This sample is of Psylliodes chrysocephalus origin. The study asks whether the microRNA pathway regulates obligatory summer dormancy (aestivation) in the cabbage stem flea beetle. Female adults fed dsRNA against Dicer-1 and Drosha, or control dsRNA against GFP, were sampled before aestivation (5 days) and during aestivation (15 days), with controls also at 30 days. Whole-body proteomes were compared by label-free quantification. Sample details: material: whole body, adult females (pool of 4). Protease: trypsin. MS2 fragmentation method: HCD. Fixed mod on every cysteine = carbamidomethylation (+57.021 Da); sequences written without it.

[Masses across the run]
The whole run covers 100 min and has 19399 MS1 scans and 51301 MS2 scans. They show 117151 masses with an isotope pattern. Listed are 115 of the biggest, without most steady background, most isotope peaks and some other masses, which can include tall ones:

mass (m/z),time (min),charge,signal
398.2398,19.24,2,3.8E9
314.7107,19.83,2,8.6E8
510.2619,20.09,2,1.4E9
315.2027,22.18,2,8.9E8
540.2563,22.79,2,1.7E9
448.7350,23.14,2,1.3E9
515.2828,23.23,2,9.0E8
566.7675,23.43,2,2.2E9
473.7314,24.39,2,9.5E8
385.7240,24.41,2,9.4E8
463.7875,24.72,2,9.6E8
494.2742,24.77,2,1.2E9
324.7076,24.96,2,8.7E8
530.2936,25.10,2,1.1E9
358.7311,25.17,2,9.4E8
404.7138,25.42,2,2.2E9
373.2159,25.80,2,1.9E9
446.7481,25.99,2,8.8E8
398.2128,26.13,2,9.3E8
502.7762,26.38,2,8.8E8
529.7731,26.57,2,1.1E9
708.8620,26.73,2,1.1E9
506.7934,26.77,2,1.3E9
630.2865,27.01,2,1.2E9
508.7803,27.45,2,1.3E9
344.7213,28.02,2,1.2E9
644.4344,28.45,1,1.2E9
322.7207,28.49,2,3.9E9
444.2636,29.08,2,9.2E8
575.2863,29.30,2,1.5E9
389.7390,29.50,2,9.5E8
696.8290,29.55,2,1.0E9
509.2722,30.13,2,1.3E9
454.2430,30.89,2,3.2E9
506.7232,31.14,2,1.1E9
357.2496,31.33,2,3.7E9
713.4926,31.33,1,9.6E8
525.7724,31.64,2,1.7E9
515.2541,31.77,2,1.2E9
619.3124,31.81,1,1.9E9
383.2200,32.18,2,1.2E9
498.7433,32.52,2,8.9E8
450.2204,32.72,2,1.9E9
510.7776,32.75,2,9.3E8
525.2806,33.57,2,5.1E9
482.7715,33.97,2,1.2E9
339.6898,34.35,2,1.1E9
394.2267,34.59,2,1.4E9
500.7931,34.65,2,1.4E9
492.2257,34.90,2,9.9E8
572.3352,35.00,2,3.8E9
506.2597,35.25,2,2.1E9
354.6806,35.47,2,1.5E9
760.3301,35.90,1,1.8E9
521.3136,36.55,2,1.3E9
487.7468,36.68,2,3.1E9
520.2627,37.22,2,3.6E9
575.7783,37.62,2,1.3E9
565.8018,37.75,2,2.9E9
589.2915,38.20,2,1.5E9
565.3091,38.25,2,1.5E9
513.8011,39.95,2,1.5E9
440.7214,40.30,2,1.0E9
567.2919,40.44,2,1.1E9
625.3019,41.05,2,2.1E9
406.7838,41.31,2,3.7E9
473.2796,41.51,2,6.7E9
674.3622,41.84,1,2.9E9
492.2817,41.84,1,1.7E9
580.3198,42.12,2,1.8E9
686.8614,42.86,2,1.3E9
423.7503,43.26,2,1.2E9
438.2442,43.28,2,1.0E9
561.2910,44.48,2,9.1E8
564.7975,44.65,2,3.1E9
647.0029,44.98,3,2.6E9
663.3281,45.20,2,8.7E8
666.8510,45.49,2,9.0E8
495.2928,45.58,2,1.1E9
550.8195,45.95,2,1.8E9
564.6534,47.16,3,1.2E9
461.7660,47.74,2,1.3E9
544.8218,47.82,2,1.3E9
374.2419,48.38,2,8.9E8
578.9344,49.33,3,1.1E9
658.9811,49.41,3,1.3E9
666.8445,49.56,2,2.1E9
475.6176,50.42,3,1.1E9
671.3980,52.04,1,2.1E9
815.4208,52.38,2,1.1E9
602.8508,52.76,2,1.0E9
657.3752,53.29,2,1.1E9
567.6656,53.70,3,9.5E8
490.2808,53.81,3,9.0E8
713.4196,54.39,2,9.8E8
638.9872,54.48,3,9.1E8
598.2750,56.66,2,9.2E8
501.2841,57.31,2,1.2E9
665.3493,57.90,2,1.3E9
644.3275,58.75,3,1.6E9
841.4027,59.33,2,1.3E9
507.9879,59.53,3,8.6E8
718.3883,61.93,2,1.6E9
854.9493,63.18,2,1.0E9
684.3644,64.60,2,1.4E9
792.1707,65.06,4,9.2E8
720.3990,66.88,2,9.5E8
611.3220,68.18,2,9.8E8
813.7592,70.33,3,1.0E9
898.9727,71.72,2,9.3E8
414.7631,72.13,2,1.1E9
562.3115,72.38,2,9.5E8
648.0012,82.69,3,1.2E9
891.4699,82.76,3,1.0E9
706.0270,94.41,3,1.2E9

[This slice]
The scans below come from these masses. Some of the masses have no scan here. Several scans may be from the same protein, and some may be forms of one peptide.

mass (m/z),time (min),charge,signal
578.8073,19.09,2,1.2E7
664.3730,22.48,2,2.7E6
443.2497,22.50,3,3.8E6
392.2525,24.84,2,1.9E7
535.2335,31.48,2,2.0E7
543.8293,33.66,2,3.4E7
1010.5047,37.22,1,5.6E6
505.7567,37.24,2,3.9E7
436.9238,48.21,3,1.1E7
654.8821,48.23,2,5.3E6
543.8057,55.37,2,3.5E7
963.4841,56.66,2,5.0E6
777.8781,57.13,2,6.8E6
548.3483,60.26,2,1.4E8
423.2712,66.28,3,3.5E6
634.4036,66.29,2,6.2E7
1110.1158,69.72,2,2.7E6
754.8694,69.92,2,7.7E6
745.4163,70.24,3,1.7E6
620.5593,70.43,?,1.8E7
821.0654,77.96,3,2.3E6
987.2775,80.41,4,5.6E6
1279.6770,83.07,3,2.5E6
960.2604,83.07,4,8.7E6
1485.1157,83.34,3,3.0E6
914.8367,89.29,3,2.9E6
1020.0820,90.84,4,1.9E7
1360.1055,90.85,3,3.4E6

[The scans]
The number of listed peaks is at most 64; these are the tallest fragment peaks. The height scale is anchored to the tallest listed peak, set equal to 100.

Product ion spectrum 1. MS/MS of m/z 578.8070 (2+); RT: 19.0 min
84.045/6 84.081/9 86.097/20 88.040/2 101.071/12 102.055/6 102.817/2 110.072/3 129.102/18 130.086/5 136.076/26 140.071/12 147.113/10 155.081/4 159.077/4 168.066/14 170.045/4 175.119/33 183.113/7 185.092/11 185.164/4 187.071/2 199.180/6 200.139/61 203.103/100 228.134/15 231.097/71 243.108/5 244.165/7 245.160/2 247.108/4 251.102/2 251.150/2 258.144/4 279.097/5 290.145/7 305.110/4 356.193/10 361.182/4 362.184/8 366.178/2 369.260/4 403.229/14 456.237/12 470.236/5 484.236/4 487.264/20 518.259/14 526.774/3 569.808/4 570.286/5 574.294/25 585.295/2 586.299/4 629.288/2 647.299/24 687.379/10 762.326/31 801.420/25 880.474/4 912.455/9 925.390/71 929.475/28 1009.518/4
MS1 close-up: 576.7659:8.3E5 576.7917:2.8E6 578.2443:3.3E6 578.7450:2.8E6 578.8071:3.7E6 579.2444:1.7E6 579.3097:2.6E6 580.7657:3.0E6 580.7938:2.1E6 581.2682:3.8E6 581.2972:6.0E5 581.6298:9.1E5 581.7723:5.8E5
Explained peaks:
175.12	y1 +R
487.26	y4 +PSQ
574.29	y5 +S
687.38	y6 +L
801.42	y7 +N
929.48	y8 +Q
228.13	b2 +NI
356.19	b3 +Q
470.24	b4 +N
912.46	y8-NH3
456.24	y8-H2O(2+)
200.14	a2
84.05	Imm-Q-NH3
86.10	Imm-L/I
101.07	Imm-Q
Leading candidate: NIQNLSPSQR [high]
Protein: Uncharacterized protein (PSYICH_LOCUS1829, A0A9P0CFR6)
Probably mixed in: TEYDEDIDR (2+), giving b2 231.10, y2 290.15, y3 403.23, y4 518.26, y5 647.30, y6 762.33, y7 925.39

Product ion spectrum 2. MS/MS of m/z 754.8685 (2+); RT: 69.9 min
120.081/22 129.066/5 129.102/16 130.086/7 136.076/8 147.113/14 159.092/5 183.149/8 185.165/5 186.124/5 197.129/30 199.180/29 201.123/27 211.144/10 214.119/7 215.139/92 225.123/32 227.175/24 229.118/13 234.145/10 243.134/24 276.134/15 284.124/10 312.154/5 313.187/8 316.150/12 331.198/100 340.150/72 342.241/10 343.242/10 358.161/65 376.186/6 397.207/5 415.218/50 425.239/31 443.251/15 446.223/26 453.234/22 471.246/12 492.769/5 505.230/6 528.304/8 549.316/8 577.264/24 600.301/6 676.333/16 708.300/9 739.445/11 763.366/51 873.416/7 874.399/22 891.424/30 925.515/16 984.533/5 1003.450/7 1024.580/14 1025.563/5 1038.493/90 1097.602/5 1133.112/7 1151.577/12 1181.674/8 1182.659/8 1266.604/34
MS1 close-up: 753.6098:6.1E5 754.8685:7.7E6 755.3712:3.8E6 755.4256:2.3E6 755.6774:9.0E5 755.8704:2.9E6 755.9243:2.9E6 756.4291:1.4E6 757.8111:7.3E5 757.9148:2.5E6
Explained peaks:
147.11	y1 +K
234.15	y2 +S
331.20	y3 +P
446.22	y4 +D
577.26	y5 +M
676.33	y6 +V
763.37	y7 +S
891.42	y8 +Q
1038.49	y9 +F
1151.58	y10 +I
1266.60	y11 +D
243.13	b2 +EI
358.16	b3 +D
471.25	b4 +I
129.10	y1-H2O
130.09	y1-NH3
313.19	y3-H2O
873.42	y8-H2O
874.40	y8-NH3
225.12	b2-H2O
340.15	b3-H2O
453.23	b4-H2O
600.30	b5-H2O
215.14	a2
443.25	a4
201.12	internal ID-CO
229.12	internal ID
276.13	internal FQ
376.19	internal DIF
120.08	Imm-F
Leading candidate: EIDIFQSVMDPSK [high]
Protein: Uncharacterized protein (PSYICH_LOCUS1829, A0A9P0CFR6)

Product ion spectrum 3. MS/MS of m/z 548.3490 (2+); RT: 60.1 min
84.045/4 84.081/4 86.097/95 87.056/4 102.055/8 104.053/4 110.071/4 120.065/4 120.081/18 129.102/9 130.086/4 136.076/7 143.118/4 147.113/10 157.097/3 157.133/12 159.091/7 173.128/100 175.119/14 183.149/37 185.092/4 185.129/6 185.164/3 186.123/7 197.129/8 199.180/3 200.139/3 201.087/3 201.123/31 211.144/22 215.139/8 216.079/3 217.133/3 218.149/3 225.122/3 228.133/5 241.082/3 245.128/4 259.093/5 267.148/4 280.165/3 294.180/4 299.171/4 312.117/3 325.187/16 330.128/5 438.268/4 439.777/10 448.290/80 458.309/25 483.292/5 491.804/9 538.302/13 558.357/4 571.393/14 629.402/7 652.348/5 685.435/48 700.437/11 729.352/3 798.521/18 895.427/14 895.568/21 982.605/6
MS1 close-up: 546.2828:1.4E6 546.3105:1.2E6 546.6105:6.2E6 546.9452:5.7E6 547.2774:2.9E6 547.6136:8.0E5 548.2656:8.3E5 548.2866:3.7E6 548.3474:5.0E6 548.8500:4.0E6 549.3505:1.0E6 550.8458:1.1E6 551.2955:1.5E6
Explained peaks:
175.12	y1 +R
458.31	y4 +GLL
571.39	y5 +L
685.44	y6 +N
798.52	y7 +L
895.57	y8 +P
448.29	y8(2+)
982.61	y9 +S
491.80	y9(2+)
201.12	b2 +IS
439.78	y8-NH3(2+)
483.29	y9-NH3(2+)
280.17	b3-H2O
173.13	a2
157.10	internal SP-CO
183.15	internal PL-CO
185.09	internal SP
200.14	internal LN-CO
211.14	internal PL
228.13	internal LN
325.19	internal PLN
438.27	internal PLNL
86.10	Imm-L/I
87.06	Imm-N
Leading candidate: ISPLNLGLLR [high]
Protein: Uncharacterized protein (PSYICH_LOCUS1829, A0A9P0CFR6)

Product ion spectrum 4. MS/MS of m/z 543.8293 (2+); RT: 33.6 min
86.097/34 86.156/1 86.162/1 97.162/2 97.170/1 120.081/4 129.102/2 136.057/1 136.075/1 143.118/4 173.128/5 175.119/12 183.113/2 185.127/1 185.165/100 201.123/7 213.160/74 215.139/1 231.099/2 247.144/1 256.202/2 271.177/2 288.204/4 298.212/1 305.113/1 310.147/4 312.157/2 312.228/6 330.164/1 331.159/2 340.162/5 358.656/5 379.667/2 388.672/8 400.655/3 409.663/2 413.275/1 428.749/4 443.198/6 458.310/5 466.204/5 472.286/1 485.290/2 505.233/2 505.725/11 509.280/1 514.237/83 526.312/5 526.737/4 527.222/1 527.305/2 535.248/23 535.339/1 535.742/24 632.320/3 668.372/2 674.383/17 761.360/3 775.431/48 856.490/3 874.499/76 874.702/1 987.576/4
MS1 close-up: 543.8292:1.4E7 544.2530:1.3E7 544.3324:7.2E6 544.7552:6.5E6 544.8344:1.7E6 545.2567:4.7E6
Explained peaks:
175.12	y1 +R
288.20	y2 +I
458.31	y4 +GI
674.38	y6 +ES
775.43	y7 +T
874.50	y8 +V
987.58	y9 +I
213.16	b2 +VI
312.23	b3 +V
413.28	b4 +T
271.18	y2-NH3
856.49	y8-H2O
428.75	y8-H2O(2+)
485.29	y9-H2O(2+)
185.17	a2
173.13	internal VT-CO
183.11	internal VT-H2O
201.12	internal VT
231.10	internal TE
312.16	internal VTE-H2O
330.16	internal VTE
86.10	Imm-L/I
Leading candidate: VIVTESGIIR [high]
Protein: Uncharacterized protein (PSYICH_LOCUS1829, A0A9P0CFR6)

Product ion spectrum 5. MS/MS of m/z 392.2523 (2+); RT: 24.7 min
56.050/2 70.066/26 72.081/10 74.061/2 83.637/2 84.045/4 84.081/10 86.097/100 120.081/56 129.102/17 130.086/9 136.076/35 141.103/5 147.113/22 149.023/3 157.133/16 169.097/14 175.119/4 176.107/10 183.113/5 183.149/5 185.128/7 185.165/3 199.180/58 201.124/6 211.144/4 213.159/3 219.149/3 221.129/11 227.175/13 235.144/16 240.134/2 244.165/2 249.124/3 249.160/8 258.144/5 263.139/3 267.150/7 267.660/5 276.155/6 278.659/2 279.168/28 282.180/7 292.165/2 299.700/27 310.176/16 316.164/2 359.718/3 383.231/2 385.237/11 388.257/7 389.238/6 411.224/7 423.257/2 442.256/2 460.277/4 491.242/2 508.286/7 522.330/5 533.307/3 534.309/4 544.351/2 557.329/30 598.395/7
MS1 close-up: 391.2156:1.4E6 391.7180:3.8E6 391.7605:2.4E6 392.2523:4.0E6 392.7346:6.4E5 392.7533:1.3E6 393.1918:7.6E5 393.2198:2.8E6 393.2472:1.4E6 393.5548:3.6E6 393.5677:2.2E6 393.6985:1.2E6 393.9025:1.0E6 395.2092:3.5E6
Explained peaks:
147.11	y1 +K
276.16	y2 +E
389.24	y3 +I
460.28	y4 +A
557.33	y5 +P
279.17	y5(2+)
227.18	b2 +II
129.10	y1-H2O
130.09	y1-NH3
258.14	y2-H2O
199.18	a2
141.10	internal PA-CO
157.13	internal AI-CO
169.10	internal PA
183.15	internal IP-CO
185.13	internal AI
211.14	internal IP
282.18	internal IPA
411.22	internal PAIE
70.07	Imm-P
84.05	Imm-E-H2O
84.08	Imm-K-NH3
86.10	Imm-L/I
Leading candidate: IIPAIEK [fairly high]
Protein: Aldehyde dehydrogenase (PSYICH_LOCUS11293, A0A9P0CZM6)

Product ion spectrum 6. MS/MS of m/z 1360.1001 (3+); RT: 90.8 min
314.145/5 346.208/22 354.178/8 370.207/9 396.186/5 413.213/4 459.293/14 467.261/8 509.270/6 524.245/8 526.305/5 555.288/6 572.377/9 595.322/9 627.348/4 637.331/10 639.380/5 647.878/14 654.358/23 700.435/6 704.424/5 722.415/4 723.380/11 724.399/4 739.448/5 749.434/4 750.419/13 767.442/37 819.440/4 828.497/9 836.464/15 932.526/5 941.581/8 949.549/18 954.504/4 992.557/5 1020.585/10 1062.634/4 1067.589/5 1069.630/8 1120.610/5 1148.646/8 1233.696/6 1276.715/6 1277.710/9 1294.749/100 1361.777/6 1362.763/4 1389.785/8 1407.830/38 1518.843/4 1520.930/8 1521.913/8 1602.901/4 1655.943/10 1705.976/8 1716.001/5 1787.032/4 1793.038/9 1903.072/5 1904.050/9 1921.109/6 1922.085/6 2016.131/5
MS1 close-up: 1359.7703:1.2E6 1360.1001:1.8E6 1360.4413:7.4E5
Explained peaks:
346.21	y3 +AQK
459.29	y4 +L
572.38	y5 +L
700.44	y6 +Q
828.50	y7 +Q
941.58	y8 +L
1069.63	y9 +Q
1294.75	y11 +PQ
647.88	y11(2+)
1407.83	y12 +L
704.42	y12(2+)
1520.93	y13 +I
1705.98	y15 +GQ
1793.04	y16 +S
1921.11	y17 +Q
1655.94	y29(2+)
370.21	b3 +IQQ
555.29	b5 +GQ
654.36	b6 +V
767.44	b7 +L
992.56	b9 +PQ
1120.61	b10 +Q
1233.70	b11 +L
1361.78	b12 +Q
1602.90	b14 +QL
1716.00	b15 +L
1787.03	b16 +A
1277.71	y11-NH3
1903.07	y17-H2O
1904.05	y17-NH3
2016.13	y18-H2O
637.33	b6-NH3
749.43	b7-H2O
750.42	b7-NH3
739.45	a7
314.15	internal QQG
354.18	internal PQQ
413.21	internal QGQV
467.26	internal LPQQ
595.32	internal PQQLQ
723.38	internal PQQLQQ
Leading candidate: IQQGQVLPQQLQQLLAQ(+0.98)QIQSGQILPQQLQQLLAQK with an M+1 precursor [very low]; IQQGQVLPQQLQQLLAQQ(+0.98)IQSGQILPQQLQQLLAQK with an M+1 precursor [very low]; IQQGQVLPQQLQQLLAQQIQ(+0.98)SGQILPQQLQQLLAQK with an M+1 precursor [very low]; IQQGQVLPQQLQQLLAQQIQSGQILPQQLQQLLAQK with an M+2 precursor [very low]
Deamidation and a 13C precursor both add about 1 Da.
Protein: Uncharacterized protein (PSYICH_LOCUS1829, A0A9P0CFR6)

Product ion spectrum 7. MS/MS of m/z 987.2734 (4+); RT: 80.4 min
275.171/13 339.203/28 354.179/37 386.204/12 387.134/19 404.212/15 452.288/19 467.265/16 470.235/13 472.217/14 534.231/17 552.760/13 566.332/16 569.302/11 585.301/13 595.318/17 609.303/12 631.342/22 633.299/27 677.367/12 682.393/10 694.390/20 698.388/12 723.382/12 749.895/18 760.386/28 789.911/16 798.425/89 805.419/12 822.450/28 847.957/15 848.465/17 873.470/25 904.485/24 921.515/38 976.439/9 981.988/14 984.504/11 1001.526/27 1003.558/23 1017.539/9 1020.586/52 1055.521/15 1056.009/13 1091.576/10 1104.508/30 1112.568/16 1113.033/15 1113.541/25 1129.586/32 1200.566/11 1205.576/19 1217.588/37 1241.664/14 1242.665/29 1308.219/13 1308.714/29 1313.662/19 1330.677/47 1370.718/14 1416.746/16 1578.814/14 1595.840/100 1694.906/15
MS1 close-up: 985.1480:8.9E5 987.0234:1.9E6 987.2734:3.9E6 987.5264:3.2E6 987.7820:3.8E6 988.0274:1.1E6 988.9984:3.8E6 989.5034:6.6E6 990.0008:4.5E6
Explained peaks:
275.17	y2 +QK
404.21	y3 +E
631.34	y5 +NL
760.39	y6 +E
873.47	y7 +L
1001.53	y8 +Q
1129.59	y9 +Q
1242.67	y10 +L
1370.72	y11 +Q
749.90	y12(2+) +Q
1595.84	y13 +P
798.43	y13(2+)
1694.91	y14 +V
847.96	y14(2+)
1308.71	y22(2+)
534.23	b5
633.30	b6 +V
976.44	b9 +SQQ
1104.51	b10 +Q
1217.59	b11 +I
1330.68	b12 +I
386.20	y3-H2O
984.50	y8-NH3
1112.57	y9-NH3
1578.81	y13-NH3
789.91	y13-NH3(2+)
1200.57	b11-NH3
1313.66	b12-NH3
339.20	internal IPQ
354.18	internal PQQ
452.29	internal QIIP
467.27	internal PQQL
472.22	internal SQQQ
595.32	internal PQQLQ
723.38	internal PQQLQQ
848.47	y14(2+) isotope
Leading candidate: GQQGYVSQQQIIPQILN(+0.98)QQVVPQQLQQLENLEQK [low]; GQQGYVSQQQIIPQILNQQVVPQQLQQLENLEQK with an M+1 precursor [very low]; GQQGYVSQQQIIPQILNQ(+0.98)QVVPQQLQQLENLEQK [very low]; GQQGYVSQQQIIPQ(+0.98)ILNQQVVPQQLQQLENLEQK [very low]
Deamidation and a 13C precursor both add about 1 Da.
Protein: Uncharacterized protein (PSYICH_LOCUS1829, A0A9P0CFR6), if the peptide is right

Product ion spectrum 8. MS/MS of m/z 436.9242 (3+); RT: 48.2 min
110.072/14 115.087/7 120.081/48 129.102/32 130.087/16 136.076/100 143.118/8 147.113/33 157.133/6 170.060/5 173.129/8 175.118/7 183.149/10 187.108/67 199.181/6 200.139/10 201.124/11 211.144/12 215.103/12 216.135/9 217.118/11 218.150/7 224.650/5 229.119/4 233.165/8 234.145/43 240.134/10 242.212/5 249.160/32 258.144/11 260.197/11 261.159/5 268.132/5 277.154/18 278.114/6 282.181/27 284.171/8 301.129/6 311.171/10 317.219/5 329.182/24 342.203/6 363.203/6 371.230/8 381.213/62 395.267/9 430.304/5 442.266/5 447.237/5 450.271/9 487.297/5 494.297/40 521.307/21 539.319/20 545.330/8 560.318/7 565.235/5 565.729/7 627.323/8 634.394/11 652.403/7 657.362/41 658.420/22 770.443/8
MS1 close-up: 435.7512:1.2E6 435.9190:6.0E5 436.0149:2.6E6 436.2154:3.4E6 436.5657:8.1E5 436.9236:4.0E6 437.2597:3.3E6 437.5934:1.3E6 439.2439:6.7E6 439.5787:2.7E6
Explained peaks:
147.11	y1 +K
234.15	y2 +S
381.21	y3 +F
494.30	y4 +I
657.36	y5 +Y
329.18	y5(2+)
770.44	y6 +L
258.14	b2 +EK
539.32	b5 +PLA
652.40	b6 +L
129.10	y1-H2O
130.09	y1-NH3
216.14	y2-H2O
217.12	y2-NH3
363.20	y3-H2O
240.13	b2-H2O
450.27	b4-H2O
521.31	b5-H2O
261.16	b5-H2O(2+)
634.39	b6-H2O
183.15	internal PL-CO
211.14	internal PL
249.16	internal LY-CO
277.15	internal LY
282.18	internal PLA
395.27	internal PLAL
120.08	Imm-F
136.08	Imm-Y
Leading candidate: EKPLALYIFSK [high]
Protein: Aldehyde dehydrogenase (PSYICH_LOCUS11293, A0A9P0CZM6)

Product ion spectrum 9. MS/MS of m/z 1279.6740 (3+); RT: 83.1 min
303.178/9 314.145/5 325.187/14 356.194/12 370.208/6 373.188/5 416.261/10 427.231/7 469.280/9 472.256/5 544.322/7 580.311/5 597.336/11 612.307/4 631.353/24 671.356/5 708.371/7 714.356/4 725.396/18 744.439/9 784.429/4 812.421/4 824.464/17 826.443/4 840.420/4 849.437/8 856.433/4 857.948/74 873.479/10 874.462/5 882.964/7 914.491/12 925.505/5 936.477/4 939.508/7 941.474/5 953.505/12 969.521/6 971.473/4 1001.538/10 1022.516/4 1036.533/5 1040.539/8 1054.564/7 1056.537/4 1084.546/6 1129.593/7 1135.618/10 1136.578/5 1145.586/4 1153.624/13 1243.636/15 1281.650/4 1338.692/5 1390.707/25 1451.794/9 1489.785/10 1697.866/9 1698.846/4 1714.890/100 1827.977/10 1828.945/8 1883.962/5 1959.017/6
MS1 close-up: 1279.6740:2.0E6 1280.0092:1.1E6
Explained peaks:
303.18	y2 +QR
416.26	y3 +L
544.32	y4 +Q
631.35	y5 +S
744.44	y6 +I
873.48	y7 +E
1001.54	y8 +Q
1129.59	y9 +Q
1243.64	y10 +N
1390.71	y11 +F
1489.79	y12 +V
1714.89	y14 +PQ
857.95	y14(2+)
1827.98	y15 +I
914.49	y15(2+)
1959.02	y16 +M
356.19	b3 +VQQ
469.28	b4 +L
597.34	b5 +Q
725.40	b6 +Q
824.46	b7 +V
953.51	b8 +E
1040.54	b9 +S
1153.62	b10 +L
1338.69	b12 +GQ
1451.79	b13 +L
1697.87	y14-NH3
849.44	y14-NH3(2+)
580.31	b5-NH3
708.37	b6-NH3
936.48	b8-NH3
1135.62	b10-H2O
925.51	a8
314.15	internal GQQ
325.19	internal PQV
370.21	internal QQL
373.19	internal QLM
427.23	internal QLGQ
472.26	internal PQVF
714.36	internal PQVFNQ
Leading candidate: VQQLQQVESLGQLGQQLMIPQVFNQQEISQLQR with an M+1 precursor [high]
Protein: Uncharacterized protein (PSYICH_LOCUS1829, A0A9P0CFR6)

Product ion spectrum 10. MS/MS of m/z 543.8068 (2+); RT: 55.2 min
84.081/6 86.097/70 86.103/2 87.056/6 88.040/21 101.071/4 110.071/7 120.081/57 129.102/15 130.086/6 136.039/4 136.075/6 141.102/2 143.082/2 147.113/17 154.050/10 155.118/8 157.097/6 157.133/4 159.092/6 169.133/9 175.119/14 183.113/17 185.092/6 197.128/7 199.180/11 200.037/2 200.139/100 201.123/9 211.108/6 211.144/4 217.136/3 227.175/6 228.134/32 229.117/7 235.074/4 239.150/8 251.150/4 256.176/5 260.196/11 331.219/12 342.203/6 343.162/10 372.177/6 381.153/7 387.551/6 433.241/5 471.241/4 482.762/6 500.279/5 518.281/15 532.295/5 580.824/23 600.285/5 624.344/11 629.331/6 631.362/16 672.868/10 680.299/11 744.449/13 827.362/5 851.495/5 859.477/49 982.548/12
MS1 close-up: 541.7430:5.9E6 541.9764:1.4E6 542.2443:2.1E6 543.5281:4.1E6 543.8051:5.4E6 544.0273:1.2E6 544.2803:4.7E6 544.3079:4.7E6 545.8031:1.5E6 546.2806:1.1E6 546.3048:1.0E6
Explained peaks:
147.11	y1 +K
260.20	y2 +L
518.28	y4 +EE
631.36	y5 +I
744.45	y6 +L
859.48	y7 +D
228.13	b2 +NL
343.16	b3 +D
129.10	y1-H2O
130.09	y1-NH3
211.11	b2-NH3
87.06	a1
200.14	a2
199.18	internal LI-CO
201.12	internal LD-CO
227.18	internal LI
229.12	internal LD
342.20	internal LDL
372.18	internal IEE
471.24	internal DLIE
84.08	Imm-K-NH3
86.10	Imm-L/I
88.04	Imm-D
Leading candidate: NLDLIEELK [high]
Protein: Uncharacterized protein (PSYICH_LOCUS1829, A0A9P0CFR6)

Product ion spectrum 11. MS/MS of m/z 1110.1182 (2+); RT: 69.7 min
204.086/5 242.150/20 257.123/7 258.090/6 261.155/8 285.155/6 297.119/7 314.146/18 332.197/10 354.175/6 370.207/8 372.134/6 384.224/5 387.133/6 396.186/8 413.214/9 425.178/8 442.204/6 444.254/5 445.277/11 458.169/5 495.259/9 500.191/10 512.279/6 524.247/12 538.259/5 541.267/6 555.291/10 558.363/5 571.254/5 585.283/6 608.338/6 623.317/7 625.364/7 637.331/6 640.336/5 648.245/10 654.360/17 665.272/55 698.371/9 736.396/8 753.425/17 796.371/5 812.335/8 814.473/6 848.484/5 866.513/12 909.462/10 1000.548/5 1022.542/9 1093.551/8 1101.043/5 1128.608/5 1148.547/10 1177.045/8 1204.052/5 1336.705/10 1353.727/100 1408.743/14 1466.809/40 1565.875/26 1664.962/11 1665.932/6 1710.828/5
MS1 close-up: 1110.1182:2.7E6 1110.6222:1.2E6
Explained peaks:
261.16	y2 +NK
332.20	y3 +A
445.28	y4 +L
558.36	y5 +L
814.47	y7 +QQ
1000.55	y8 +W
1128.61	y9 +Q
1353.73	y11 +PQ
1466.81	y12 +L
1565.88	y13 +V
1664.96	y14 +V
242.15	b2 +IQ
370.21	b3 +Q
555.29	b5 +GQ
654.36	b6 +V
753.43	b7 +V
866.51	b8 +L
1336.71	y11-NH3
538.26	b5-NH3
637.33	b6-NH3
736.40	b7-NH3
848.48	b8-H2O
257.12	internal QQ
285.16	internal GQV
314.15	internal QQG
354.18	internal PQQ
384.22	internal GQVV
413.21	internal QGQV
442.20	internal QQGQ
796.37	internal PQQWQQ
Leading candidate: IQQGQVVLPQQWQQLLANK [high]
Protein: Uncharacterized protein (PSYICH_LOCUS1829, A0A9P0CFR6)

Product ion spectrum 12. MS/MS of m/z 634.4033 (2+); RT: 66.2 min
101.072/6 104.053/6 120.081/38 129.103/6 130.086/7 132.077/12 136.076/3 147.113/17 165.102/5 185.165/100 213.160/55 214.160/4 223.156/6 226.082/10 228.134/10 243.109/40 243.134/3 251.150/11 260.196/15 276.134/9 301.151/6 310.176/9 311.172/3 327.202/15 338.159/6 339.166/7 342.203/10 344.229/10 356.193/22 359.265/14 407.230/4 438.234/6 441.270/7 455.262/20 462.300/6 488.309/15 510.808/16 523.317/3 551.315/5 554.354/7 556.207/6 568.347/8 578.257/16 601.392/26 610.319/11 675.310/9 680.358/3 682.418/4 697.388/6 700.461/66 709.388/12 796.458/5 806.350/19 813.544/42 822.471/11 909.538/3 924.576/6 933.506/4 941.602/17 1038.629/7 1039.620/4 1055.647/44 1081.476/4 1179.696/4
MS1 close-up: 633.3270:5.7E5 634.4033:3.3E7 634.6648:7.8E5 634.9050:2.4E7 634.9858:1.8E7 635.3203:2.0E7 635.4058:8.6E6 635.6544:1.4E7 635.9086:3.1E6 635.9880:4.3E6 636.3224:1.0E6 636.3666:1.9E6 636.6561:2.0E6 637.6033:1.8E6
Explained peaks:
147.11	y1 +K
260.20	y2 +L
359.27	y3 +V
488.31	y4 +E
601.39	y5 +L
700.46	y6 +V
813.54	y7 +I
941.60	y8 +Q
1055.65	y9 +N
213.16	b2 +VL
327.20	b3 +N
455.26	b4 +Q
568.35	b5 +I
909.54	b8 +VLE
129.10	y1-H2O
130.09	y1-NH3
924.58	y8-NH3
462.30	y8-H2O(2+)
1038.63	y9-NH3
310.18	b3-NH3
438.23	b4-NH3
551.32	b5-NH3
185.17	a2
228.13	internal LN
243.11	internal NQ
243.13	internal LE
342.20	internal VLE
356.19	internal LNQ
441.27	internal VLEV
101.07	Imm-Q
Leading candidate: VLNQIVLEVLK [high]
Protein: Uncharacterized protein (PSYICH_LOCUS1829, A0A9P0CFR6)

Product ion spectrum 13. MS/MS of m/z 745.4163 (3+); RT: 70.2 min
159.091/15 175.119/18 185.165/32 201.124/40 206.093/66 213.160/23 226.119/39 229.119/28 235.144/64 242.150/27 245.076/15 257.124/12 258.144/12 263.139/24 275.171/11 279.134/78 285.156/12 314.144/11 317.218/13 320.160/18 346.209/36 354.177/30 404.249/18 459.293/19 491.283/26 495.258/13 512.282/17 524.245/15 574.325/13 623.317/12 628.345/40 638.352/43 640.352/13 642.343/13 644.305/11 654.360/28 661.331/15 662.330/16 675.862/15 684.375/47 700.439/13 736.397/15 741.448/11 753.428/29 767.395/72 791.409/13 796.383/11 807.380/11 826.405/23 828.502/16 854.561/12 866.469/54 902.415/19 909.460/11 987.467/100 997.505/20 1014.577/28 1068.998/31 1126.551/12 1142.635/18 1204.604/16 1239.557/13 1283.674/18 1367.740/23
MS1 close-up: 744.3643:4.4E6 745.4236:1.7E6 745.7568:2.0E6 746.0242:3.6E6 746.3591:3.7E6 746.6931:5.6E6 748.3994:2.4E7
Explained peaks:
275.17	y2 +QK
346.21	y3 +A
459.29	y4 +L
700.44	y6 +QL
828.50	y7 +Q
1014.58	y8 +W
1142.64	y9 +Q
1367.74	y11 +PQ
684.38	y11(2+)
242.15	b2 +IQ
654.36	b6
753.43	b7 +V
258.14	y2-NH3
675.86	y11-NH3(2+)
736.40	b7-NH3
285.16	internal GQV
314.14	internal QQG
354.18	internal PQQ
159.09	Imm-W
Leading candidate: IQQGQVVLPQQWQQLLAQK with an M+1 precursor [fairly high]
Protein: Uncharacterized protein (PSYICH_LOCUS1829, A0A9P0CFR6)

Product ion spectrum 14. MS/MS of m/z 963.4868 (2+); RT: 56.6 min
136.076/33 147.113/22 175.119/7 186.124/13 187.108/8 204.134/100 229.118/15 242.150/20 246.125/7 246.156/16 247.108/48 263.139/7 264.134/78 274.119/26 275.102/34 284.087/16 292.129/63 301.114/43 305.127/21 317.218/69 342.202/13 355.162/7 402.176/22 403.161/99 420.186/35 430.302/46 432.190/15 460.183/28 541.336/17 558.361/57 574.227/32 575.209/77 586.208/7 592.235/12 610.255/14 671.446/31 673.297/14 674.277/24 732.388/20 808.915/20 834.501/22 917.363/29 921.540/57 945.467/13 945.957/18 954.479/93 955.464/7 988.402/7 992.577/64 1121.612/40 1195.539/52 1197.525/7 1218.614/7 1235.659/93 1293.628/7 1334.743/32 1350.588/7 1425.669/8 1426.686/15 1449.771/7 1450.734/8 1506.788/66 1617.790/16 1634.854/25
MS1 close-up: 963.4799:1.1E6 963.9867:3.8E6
Explained peaks:
147.11	y1 +K
204.13	y2 +G
317.22	y3 +L
430.30	y4 +L
558.36	y5 +Q
671.45	y6 +I
834.50	y7 +Y
921.54	y8 +S
992.58	y9 +A
1121.61	y10 +E
1235.66	y11 +N
1334.74	y12 +V
1449.77	y13 +D
1506.79	y14 +G
1634.85	y15 +Q
292.13	b2 +QY
420.19	b3 +Q
592.24	b5 +GD
186.12	y2-H2O
187.11	y2-NH3
541.34	y5-NH3
808.92	y15-H2O(2+)
274.12	b2-H2O
275.10	b2-NH3
402.18	b3-H2O
403.16	b3-NH3
460.18	b4-NH3
574.23	b5-H2O
575.21	b5-NH3
673.30	b6-H2O
674.28	b6-NH3
917.36	b8-NH3
988.40	b9-NH3
1350.59	b12-H2O
264.13	a2
954.48	precursor-H2O(2+)
242.15	internal IQ
301.11	internal QGD
136.08	Imm-Y
Leading candidate: QYQGDVNEASYIQLLGK [high]
Protein: Uncharacterized protein (PSYICH_LOCUS1829, A0A9P0CFR6)

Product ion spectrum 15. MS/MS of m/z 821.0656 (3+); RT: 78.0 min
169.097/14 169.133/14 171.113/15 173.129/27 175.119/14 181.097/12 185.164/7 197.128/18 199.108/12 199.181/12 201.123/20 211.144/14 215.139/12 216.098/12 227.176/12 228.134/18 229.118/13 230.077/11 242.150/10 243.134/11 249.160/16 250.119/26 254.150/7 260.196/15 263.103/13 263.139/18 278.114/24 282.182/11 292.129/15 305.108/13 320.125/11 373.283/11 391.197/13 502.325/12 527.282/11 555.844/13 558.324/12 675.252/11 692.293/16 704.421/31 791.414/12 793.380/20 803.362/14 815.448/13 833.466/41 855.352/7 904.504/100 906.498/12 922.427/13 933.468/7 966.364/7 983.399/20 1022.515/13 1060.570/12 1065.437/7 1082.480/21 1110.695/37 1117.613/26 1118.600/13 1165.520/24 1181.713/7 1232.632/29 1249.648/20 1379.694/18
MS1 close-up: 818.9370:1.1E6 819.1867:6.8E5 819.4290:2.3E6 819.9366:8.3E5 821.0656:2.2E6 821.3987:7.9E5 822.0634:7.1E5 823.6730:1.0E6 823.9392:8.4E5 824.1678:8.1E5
Explained peaks:
260.20	y2 +LK
373.28	y3 +L
502.33	y4 +E
704.42	y6 +TT
833.47	y7 +E
904.50	y8 +A
1060.57	y10 +GV
1117.61	y11 +G
1232.63	y12 +D
1379.69	y13 +F
692.29	b6
855.35	b7 +Y
983.40	b8 +Q
1082.48	b9 +V
815.45	y7-H2O
675.25	b6-NH3
1065.44	b9-NH3
249.16	a2
228.13	internal GVA
230.08	internal DGG
320.13	internal FDG
391.20	internal YQV
Leading candidate: YLDNDAYQVFDGGVAETTELLK [high]
Protein: Aldehyde dehydrogenase (PSYICH_LOCUS11293, A0A9P0CZM6)

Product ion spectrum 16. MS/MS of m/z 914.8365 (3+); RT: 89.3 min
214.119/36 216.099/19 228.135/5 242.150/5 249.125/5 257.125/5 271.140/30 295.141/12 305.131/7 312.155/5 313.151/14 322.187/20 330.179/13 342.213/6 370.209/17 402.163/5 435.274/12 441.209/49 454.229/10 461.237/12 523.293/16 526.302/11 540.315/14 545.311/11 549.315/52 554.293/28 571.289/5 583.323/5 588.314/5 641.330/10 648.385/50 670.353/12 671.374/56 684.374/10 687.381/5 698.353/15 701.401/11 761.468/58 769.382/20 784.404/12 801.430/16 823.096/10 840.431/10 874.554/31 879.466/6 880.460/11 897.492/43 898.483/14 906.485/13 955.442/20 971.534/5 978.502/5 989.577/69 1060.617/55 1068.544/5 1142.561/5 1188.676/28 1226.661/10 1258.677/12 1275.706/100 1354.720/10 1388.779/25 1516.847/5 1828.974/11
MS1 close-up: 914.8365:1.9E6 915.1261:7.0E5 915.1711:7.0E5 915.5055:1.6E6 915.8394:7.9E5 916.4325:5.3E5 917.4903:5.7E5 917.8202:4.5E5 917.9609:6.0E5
Explained peaks:
322.19	y2 +FR
435.27	y3 +I
549.32	y4 +N
648.39	y5 +V
761.47	y6 +L
874.55	y7 +I
989.58	y8 +D
1060.62	y9 +A
1188.68	y10 +Q
1275.71	y11 +S
1388.78	y12 +I
1516.85	y13 +Q
1828.97	y16 +PSQ
971.53	y17(2+) +I
214.12	b2 +NV
271.14	b3 +G
370.21	b4 +V
540.32	b6 +GL
687.38	b7 +F
801.43	b8 +N
1226.66	b12
1354.72	b13 +Q
1258.68	y11-NH3
906.49	y16-NH3(2+)
523.29	b6-NH3
670.35	b7-NH3
784.40	b8-NH3
897.49	b9-NH3
342.21	a4
216.10	internal SQ
228.14	internal NI
242.15	internal QI
257.13	internal QQ
295.14	internal PSQ-H2O
313.15	internal PSQ
402.16	internal SQAD
441.21	internal PSQQ
554.29	internal PSQQI
641.33	internal PSQQIS
Leading candidate: NVGVGLFNIPSQQISQADILVNIFR [high]
Protein: Uncharacterized protein (PSYICH_LOCUS1829, A0A9P0CFR6)

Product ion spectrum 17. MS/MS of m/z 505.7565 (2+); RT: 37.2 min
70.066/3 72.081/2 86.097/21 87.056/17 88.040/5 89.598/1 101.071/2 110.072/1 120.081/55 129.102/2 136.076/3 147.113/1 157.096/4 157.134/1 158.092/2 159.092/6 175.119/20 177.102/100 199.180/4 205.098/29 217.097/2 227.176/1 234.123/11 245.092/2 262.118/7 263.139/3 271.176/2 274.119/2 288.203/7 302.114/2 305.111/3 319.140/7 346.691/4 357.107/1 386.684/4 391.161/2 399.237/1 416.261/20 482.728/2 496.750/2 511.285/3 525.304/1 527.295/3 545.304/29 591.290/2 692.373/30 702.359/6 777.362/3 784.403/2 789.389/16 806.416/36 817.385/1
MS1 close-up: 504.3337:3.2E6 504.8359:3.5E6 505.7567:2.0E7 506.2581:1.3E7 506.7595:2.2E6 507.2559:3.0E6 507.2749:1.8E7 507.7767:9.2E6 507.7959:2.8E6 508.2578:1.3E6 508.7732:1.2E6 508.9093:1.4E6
Explained peaks:
175.12	y1 +R
288.20	y2 +I
416.26	y3 +Q
545.30	y4 +E
692.37	y5 +F
346.69	y5(2+)
806.42	y6 +N
205.10	b2 +GF
319.14	b3 +N
158.09	y1-NH3
271.18	y2-NH3
399.24	y3-NH3
527.30	y4-H2O
789.39	y6-NH3
302.11	b3-NH3
177.10	a2
496.75	precursor-H2O(2+)
234.12	internal FN-CO
262.12	internal FN
391.16	internal NFE
86.10	Imm-L/I
87.06	Imm-N
101.07	Imm-Q
120.08	Imm-F
Leading candidate: GFNFEQIR [high]
Protein: Uncharacterized protein (PSYICH_LOCUS1829, A0A9P0CFR6)

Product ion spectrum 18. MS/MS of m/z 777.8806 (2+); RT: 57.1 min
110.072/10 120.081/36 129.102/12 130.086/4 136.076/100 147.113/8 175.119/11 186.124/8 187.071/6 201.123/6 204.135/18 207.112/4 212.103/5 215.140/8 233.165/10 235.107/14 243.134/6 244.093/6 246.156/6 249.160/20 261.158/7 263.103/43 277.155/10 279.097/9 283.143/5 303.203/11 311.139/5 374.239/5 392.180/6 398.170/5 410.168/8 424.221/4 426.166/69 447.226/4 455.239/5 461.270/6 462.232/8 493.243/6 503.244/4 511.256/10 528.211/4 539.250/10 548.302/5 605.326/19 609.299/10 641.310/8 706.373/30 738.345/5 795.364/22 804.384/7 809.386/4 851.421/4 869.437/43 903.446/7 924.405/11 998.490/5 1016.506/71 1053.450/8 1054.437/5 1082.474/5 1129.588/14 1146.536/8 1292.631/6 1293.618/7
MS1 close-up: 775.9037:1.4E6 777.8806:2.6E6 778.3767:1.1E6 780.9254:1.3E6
Explained peaks:
147.11	y1 +K
204.14	y2 +G
303.20	y3 +V
374.24	y4 +A
461.27	y5 +S
548.30	y6 +S
605.33	y7 +G
706.37	y8 +T
869.44	y9 +Y
1016.51	y10 +F
1129.59	y11 +I
263.10	b2 +FD
426.17	b3 +Y
539.25	b4 +I
129.10	y1-H2O
130.09	y1-NH3
186.12	y2-H2O
851.42	y9-H2O
998.49	y10-H2O
235.11	a2
398.17	a3
511.26	a4
233.17	internal IF-CO
249.16	internal YI-CO
261.16	internal IF
277.16	internal YI
279.10	internal DY
283.14	internal FY-CO
311.14	internal FY
392.18	internal DYI
424.22	internal YIF
120.08	Imm-F
136.08	Imm-Y
Leading candidate: FDYIFYTGSSAVGK [high]
Protein: Aldehyde dehydrogenase (PSYICH_LOCUS11293, A0A9P0CZM6)

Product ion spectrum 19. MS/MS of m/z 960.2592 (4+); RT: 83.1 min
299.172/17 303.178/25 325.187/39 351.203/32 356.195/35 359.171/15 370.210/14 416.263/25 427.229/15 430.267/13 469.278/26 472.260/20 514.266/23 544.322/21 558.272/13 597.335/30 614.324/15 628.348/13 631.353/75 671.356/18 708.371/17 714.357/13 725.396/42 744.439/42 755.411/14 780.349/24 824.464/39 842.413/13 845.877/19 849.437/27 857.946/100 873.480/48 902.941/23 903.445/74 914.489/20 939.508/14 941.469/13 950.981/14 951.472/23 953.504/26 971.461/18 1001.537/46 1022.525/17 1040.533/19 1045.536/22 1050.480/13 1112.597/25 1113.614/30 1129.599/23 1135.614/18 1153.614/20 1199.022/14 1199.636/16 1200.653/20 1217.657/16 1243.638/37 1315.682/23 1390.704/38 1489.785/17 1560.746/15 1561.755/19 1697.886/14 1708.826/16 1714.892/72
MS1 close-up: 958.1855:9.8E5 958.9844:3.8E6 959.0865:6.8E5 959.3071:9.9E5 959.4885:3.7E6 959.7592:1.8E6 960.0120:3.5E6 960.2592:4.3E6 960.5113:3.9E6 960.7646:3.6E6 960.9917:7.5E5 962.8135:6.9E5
Explained peaks:
303.18	y2 +QR
416.26	y3 +L
544.32	y4 +Q
631.35	y5 +S
744.44	y6 +I
873.48	y7 +E
1001.54	y8 +Q
1129.60	y9 +Q
1243.64	y10 +N
1390.70	y11 +F
1489.79	y12 +V
1714.89	y14 +PQ
857.95	y14(2+)
914.49	y15(2+) +I
356.20	b3 +VQQ
469.28	b4 +L
597.34	b5 +Q
725.40	b6 +Q
824.46	b7 +V
953.50	b8 +E
1040.53	b9 +S
1153.61	b10 +L
614.32	y5-NH3
1697.89	y14-NH3
849.44	y14-NH3(2+)
708.37	b6-NH3
1022.53	b9-H2O
1135.61	b10-H2O
299.17	internal LGQ
325.19	internal PQV
370.21	internal QQL
427.23	internal QLGQ
714.36	internal PQVFNQ
Leading candidate: VQQLQQVESLGQLGQQLMIPQVFNQQEISQLQR with an M+2 precursor [high]
Protein: Uncharacterized protein (PSYICH_LOCUS1829, A0A9P0CFR6)

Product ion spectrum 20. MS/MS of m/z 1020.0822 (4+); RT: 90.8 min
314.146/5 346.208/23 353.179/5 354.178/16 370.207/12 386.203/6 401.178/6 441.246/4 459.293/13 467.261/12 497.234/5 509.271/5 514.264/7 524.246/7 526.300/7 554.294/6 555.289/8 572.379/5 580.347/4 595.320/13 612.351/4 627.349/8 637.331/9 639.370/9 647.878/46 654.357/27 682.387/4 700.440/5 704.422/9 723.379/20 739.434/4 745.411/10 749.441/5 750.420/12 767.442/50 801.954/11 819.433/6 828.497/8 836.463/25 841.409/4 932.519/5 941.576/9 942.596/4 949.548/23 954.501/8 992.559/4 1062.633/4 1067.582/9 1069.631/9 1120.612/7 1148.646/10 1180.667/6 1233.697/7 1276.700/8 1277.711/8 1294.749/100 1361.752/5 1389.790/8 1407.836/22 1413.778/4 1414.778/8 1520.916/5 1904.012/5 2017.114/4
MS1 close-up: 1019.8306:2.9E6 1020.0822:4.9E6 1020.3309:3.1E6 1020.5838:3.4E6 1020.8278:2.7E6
Explained peaks:
346.21	y3 +AQK
459.29	y4 +L
572.38	y5 +L
700.44	y6 +Q
828.50	y7 +Q
941.58	y8 +L
1069.63	y9 +Q
1294.75	y11 +PQ
647.88	y11(2+)
1407.84	y12 +L
704.42	y12(2+)
1520.92	y13 +I
370.21	b3 +IQQ
555.29	b5 +GQ
654.36	b6 +V
767.44	b7 +L
992.56	b9 +PQ
1120.61	b10 +Q
1233.70	b11 +L
1361.75	b12 +Q
1180.67	y10-NH3
1277.71	y11-NH3
639.37	y11-NH3(2+)
353.18	b3-NH3
637.33	b6-NH3
750.42	b7-NH3
314.15	internal QQG
354.18	internal PQQ
386.20	internal IQSG
401.18	internal QSGQ
441.25	internal LAQQ
467.26	internal LPQQ
595.32	internal PQQLQ
723.38	internal PQQLQQ
Leading candidate: IQQGQVLPQQLQQLLAQQIQSGQILPQQLQQLLAQK with an M+1 precursor [fairly high]
Protein: Uncharacterized protein (PSYICH_LOCUS1829, A0A9P0CFR6)

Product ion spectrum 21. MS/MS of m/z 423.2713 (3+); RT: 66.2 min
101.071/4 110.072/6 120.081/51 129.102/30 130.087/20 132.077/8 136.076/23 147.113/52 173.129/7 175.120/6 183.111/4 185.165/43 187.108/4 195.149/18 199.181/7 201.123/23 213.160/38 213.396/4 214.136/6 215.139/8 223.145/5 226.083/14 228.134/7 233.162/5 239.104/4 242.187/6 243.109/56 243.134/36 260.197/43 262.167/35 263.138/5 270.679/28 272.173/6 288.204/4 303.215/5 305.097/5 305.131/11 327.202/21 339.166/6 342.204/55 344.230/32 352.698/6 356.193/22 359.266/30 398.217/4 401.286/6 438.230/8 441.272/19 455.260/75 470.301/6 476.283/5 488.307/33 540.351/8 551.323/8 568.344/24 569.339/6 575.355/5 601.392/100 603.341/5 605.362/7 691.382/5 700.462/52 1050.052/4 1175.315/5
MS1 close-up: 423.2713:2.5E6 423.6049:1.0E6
Same neutral mass as scan 12, in a different charge state and at about the same time. Shared peaks include scan 12's b4, b5, y1, y2, y3, y4, y5 and y6.
Explained peaks:
147.11	y1 +K
260.20	y2 +L
359.27	y3 +V
488.31	y4 +E
601.39	y5 +L
700.46	y6 +V
213.16	b2 +VL
327.20	b3 +N
455.26	b4 +Q
568.34	b5 +I
129.10	y1-H2O
130.09	y1-NH3
242.19	y2-H2O
470.30	y4-H2O
195.15	b2-H2O
438.23	b4-NH3
551.32	b5-NH3
185.17	a2
540.35	a5
215.14	internal LE-CO
228.13	internal LN
243.11	internal NQ
243.13	internal LE
342.20	internal VLE
356.19	internal LNQ
441.27	internal VLEV
101.07	Imm-Q
Leading candidate: VLNQIVLEVLK [high]
Protein: Uncharacterized protein (PSYICH_LOCUS1829, A0A9P0CFR6)

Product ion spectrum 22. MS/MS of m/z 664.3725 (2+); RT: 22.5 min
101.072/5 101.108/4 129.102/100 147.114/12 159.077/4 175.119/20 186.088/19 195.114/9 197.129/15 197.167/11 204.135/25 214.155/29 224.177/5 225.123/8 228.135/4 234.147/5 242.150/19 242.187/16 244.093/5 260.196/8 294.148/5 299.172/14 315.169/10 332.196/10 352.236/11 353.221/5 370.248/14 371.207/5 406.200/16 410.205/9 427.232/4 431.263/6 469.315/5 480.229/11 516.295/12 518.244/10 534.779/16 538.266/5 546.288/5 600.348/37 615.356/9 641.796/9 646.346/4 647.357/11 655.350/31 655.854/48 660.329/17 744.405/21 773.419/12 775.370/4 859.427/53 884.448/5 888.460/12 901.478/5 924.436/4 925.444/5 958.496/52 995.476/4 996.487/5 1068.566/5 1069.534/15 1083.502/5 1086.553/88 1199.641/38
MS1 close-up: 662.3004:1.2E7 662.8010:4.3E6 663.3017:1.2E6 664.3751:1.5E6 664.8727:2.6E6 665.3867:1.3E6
Explained peaks:
175.12	y1 +R
516.30	y4 +NNI
615.36	y5 +V
744.41	y6 +E
859.43	y7 +D
958.50	y8 +V
1086.55	y9 +Q
1199.64	y10 +L
242.19	b2 +KL
370.25	b3 +Q
469.32	b4 +V
1069.53	y9-NH3
534.78	y9-H2O(2+)
224.18	b2-H2O
352.24	b3-H2O
353.22	b3-NH3
101.11	a1
655.85	precursor-NH3(2+)
228.14	internal QV
101.07	Imm-Q
Leading candidate: KLQVDEVNNIR [high]
Protein: Uncharacterized protein (PSYICH_LOCUS1829, A0A9P0CFR6)
Probably mixed in: QLGQQLNDVQGK (2+), giving y1 147.11, y2 204.14, b2 242.15, b3 299.17, y3 332.20, b4 427.23, y4 431.26, y5 546.29, y6 660.33, y7 773.42, y8 901.48

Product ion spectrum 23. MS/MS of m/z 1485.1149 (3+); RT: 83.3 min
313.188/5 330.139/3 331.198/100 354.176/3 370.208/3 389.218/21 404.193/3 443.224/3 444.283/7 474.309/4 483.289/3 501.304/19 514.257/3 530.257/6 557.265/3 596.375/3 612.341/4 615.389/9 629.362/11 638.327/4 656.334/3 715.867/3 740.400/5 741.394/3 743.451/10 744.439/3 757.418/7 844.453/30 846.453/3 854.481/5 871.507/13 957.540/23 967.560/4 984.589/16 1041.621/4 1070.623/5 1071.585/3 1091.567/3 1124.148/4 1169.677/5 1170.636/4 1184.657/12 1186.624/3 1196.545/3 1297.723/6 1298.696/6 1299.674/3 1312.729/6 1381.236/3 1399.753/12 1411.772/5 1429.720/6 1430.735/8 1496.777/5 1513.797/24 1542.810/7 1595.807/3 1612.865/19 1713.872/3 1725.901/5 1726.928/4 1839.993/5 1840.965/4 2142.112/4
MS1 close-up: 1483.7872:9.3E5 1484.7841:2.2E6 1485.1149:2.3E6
Explained peaks:
331.20	y3 +PSK
444.28	y4 +L
501.30	y5 +G
629.36	y6 +Q
757.42	y7 +Q
844.45	y8 +S
957.54	y9 +L
1070.62	y10 +I
1184.66	y11 +N
1312.73	y12 +Q
1399.75	y13 +S
1513.80	y14 +N
1612.87	y15 +V
1839.99	y17 +NI
2142.11	y20 +SSQ
389.22	b3 +FQL
615.39	b5 +IL
743.45	b6 +Q
871.51	b7 +Q
984.59	b8 +I
1041.62	b9 +G
1169.68	b10 +Q
1297.72	b11 +Q
1411.77	b12 +N
1542.81	b13 +M
313.19	y3-H2O
483.29	y5-H2O
612.34	y6-NH3
740.40	y7-NH3
370.21	y7-H2O(2+)
1496.78	y14-NH3
854.48	b7-NH3
967.56	b8-NH3
330.14	internal SQN
443.22	internal SQNI
Leading candidate: FQLILQQIGQQNMGLNQELLSSQNIVNSQNILSQQGLPSK with an M+2 precursor [low]; FQLILQQIGQQNMGLN(+0.98)QELLSSQNIVNSQNILSQQGLPSK with an M+1 precursor [low]; FQLILQQIGQQNMGLNQ(+0.98)ELLSSQNIVNSQNILSQQGLPSK with an M+1 precursor [very low]
Deamidation and a 13C precursor both add about 1 Da.
Protein: Uncharacterized protein (PSYICH_LOCUS1829, A0A9P0CFR6)

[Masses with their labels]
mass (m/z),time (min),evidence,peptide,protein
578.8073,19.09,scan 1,NIQNLSPSQR,Uncharacterized protein (A0A9P0CFR6)
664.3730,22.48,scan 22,KLQVDEVNNIR,Uncharacterized protein (A0A9P0CFR6)
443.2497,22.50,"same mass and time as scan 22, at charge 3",KLQVDEVNNIR,Uncharacterized protein (A0A9P0CFR6)
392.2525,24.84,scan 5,IIPAIEK,Aldehyde dehydrogenase (A0A9P0CZM6)
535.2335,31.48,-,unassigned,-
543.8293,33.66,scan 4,VIVTESGIIR,Uncharacterized protein (A0A9P0CFR6)
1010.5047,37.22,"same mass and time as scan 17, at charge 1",GFNFEQIR,Uncharacterized protein (A0A9P0CFR6)
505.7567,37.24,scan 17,GFNFEQIR,Uncharacterized protein (A0A9P0CFR6)
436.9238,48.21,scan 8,EKPLALYIFSK,Aldehyde dehydrogenase (A0A9P0CZM6)
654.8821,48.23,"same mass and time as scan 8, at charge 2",EKPLALYIFSK,Aldehyde dehydrogenase (A0A9P0CZM6)
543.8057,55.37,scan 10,NLDLIEELK,Uncharacterized protein (A0A9P0CFR6)
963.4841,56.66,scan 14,QYQGDVNEASYIQLLGK,Uncharacterized protein (A0A9P0CFR6)
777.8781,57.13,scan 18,FDYIFYTGSSAVGK,Aldehyde dehydrogenase (A0A9P0CZM6)
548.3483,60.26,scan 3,ISPLNLGLLR,Uncharacterized protein (A0A9P0CFR6)
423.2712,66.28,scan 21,VLNQIVLEVLK,Uncharacterized protein (A0A9P0CFR6)
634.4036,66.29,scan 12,VLNQIVLEVLK,Uncharacterized protein (A0A9P0CFR6)
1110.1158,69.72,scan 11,IQQGQVVLPQQWQQLLANK,Uncharacterized protein (A0A9P0CFR6)
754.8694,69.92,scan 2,EIDIFQSVMDPSK,Uncharacterized protein (A0A9P0CFR6)
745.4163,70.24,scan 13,IQQGQVVLPQQWQQLLAQK with an M+1 precursor,Uncharacterized protein (A0A9P0CFR6)
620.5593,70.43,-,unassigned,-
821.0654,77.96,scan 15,YLDNDAYQVFDGGVAETTELLK,Aldehyde dehydrogenase (A0A9P0CZM6)
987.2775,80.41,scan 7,GQQGYVSQQQIIPQILN(+0.98)QQVVPQQLQQLENLEQK (only a guess),"Uncharacterized protein (A0A9P0CFR6), if the peptide is right"
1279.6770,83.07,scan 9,VQQLQQVESLGQLGQQLMIPQVFNQQEISQLQR with an M+1 precursor,Uncharacterized protein (A0A9P0CFR6)
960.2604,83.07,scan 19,VQQLQQVESLGQLGQQLMIPQVFNQQEISQLQR with an M+2 precursor,Uncharacterized protein (A0A9P0CFR6)
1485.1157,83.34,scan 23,FQLILQQIGQQNMGLNQELLSSQNIVNSQNILSQQGLPSK with an M+2 precursor (uncertain),Uncharacterized protein (A0A9P0CFR6)
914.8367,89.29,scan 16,NVGVGLFNIPSQQISQADILVNIFR,Uncharacterized protein (A0A9P0CFR6)
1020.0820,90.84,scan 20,IQQGQVLPQQLQQLLAQQIQSGQILPQQLQQLLAQK with an M+1 precursor,Uncharacterized protein (A0A9P0CFR6)
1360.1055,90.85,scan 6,IQQGQVLPQQLQQLLAQ(+0.98)QIQSGQILPQQLQQLLAQK with an M+1 precursor (uncertain),Uncharacterized protein (A0A9P0CFR6)

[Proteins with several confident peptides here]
- Scans 1, 2, 3, 4, 6, 9, 10, 11, 12, 13, 14, 16, 17, 19, 20, 21, 22 and 23: 15 peptides of Uncharacterized protein (PSYICH_LOCUS1829, A0A9P0CFR6). These scans cover residues 24-33, 41-53, 67-119, 128-155, 194-253, 288-320, 386-421, 458-476 and 496-514 of its 554 residues. Scan 7 may belong here too.
- Scans 5, 8, 15 and 18: 4 peptides of Aldehyde dehydrogenase (PSYICH_LOCUS11293, A0A9P0CZM6). These scans cover residues 159-180, 183-196, 262-268 and 361-371 of its 494 residues.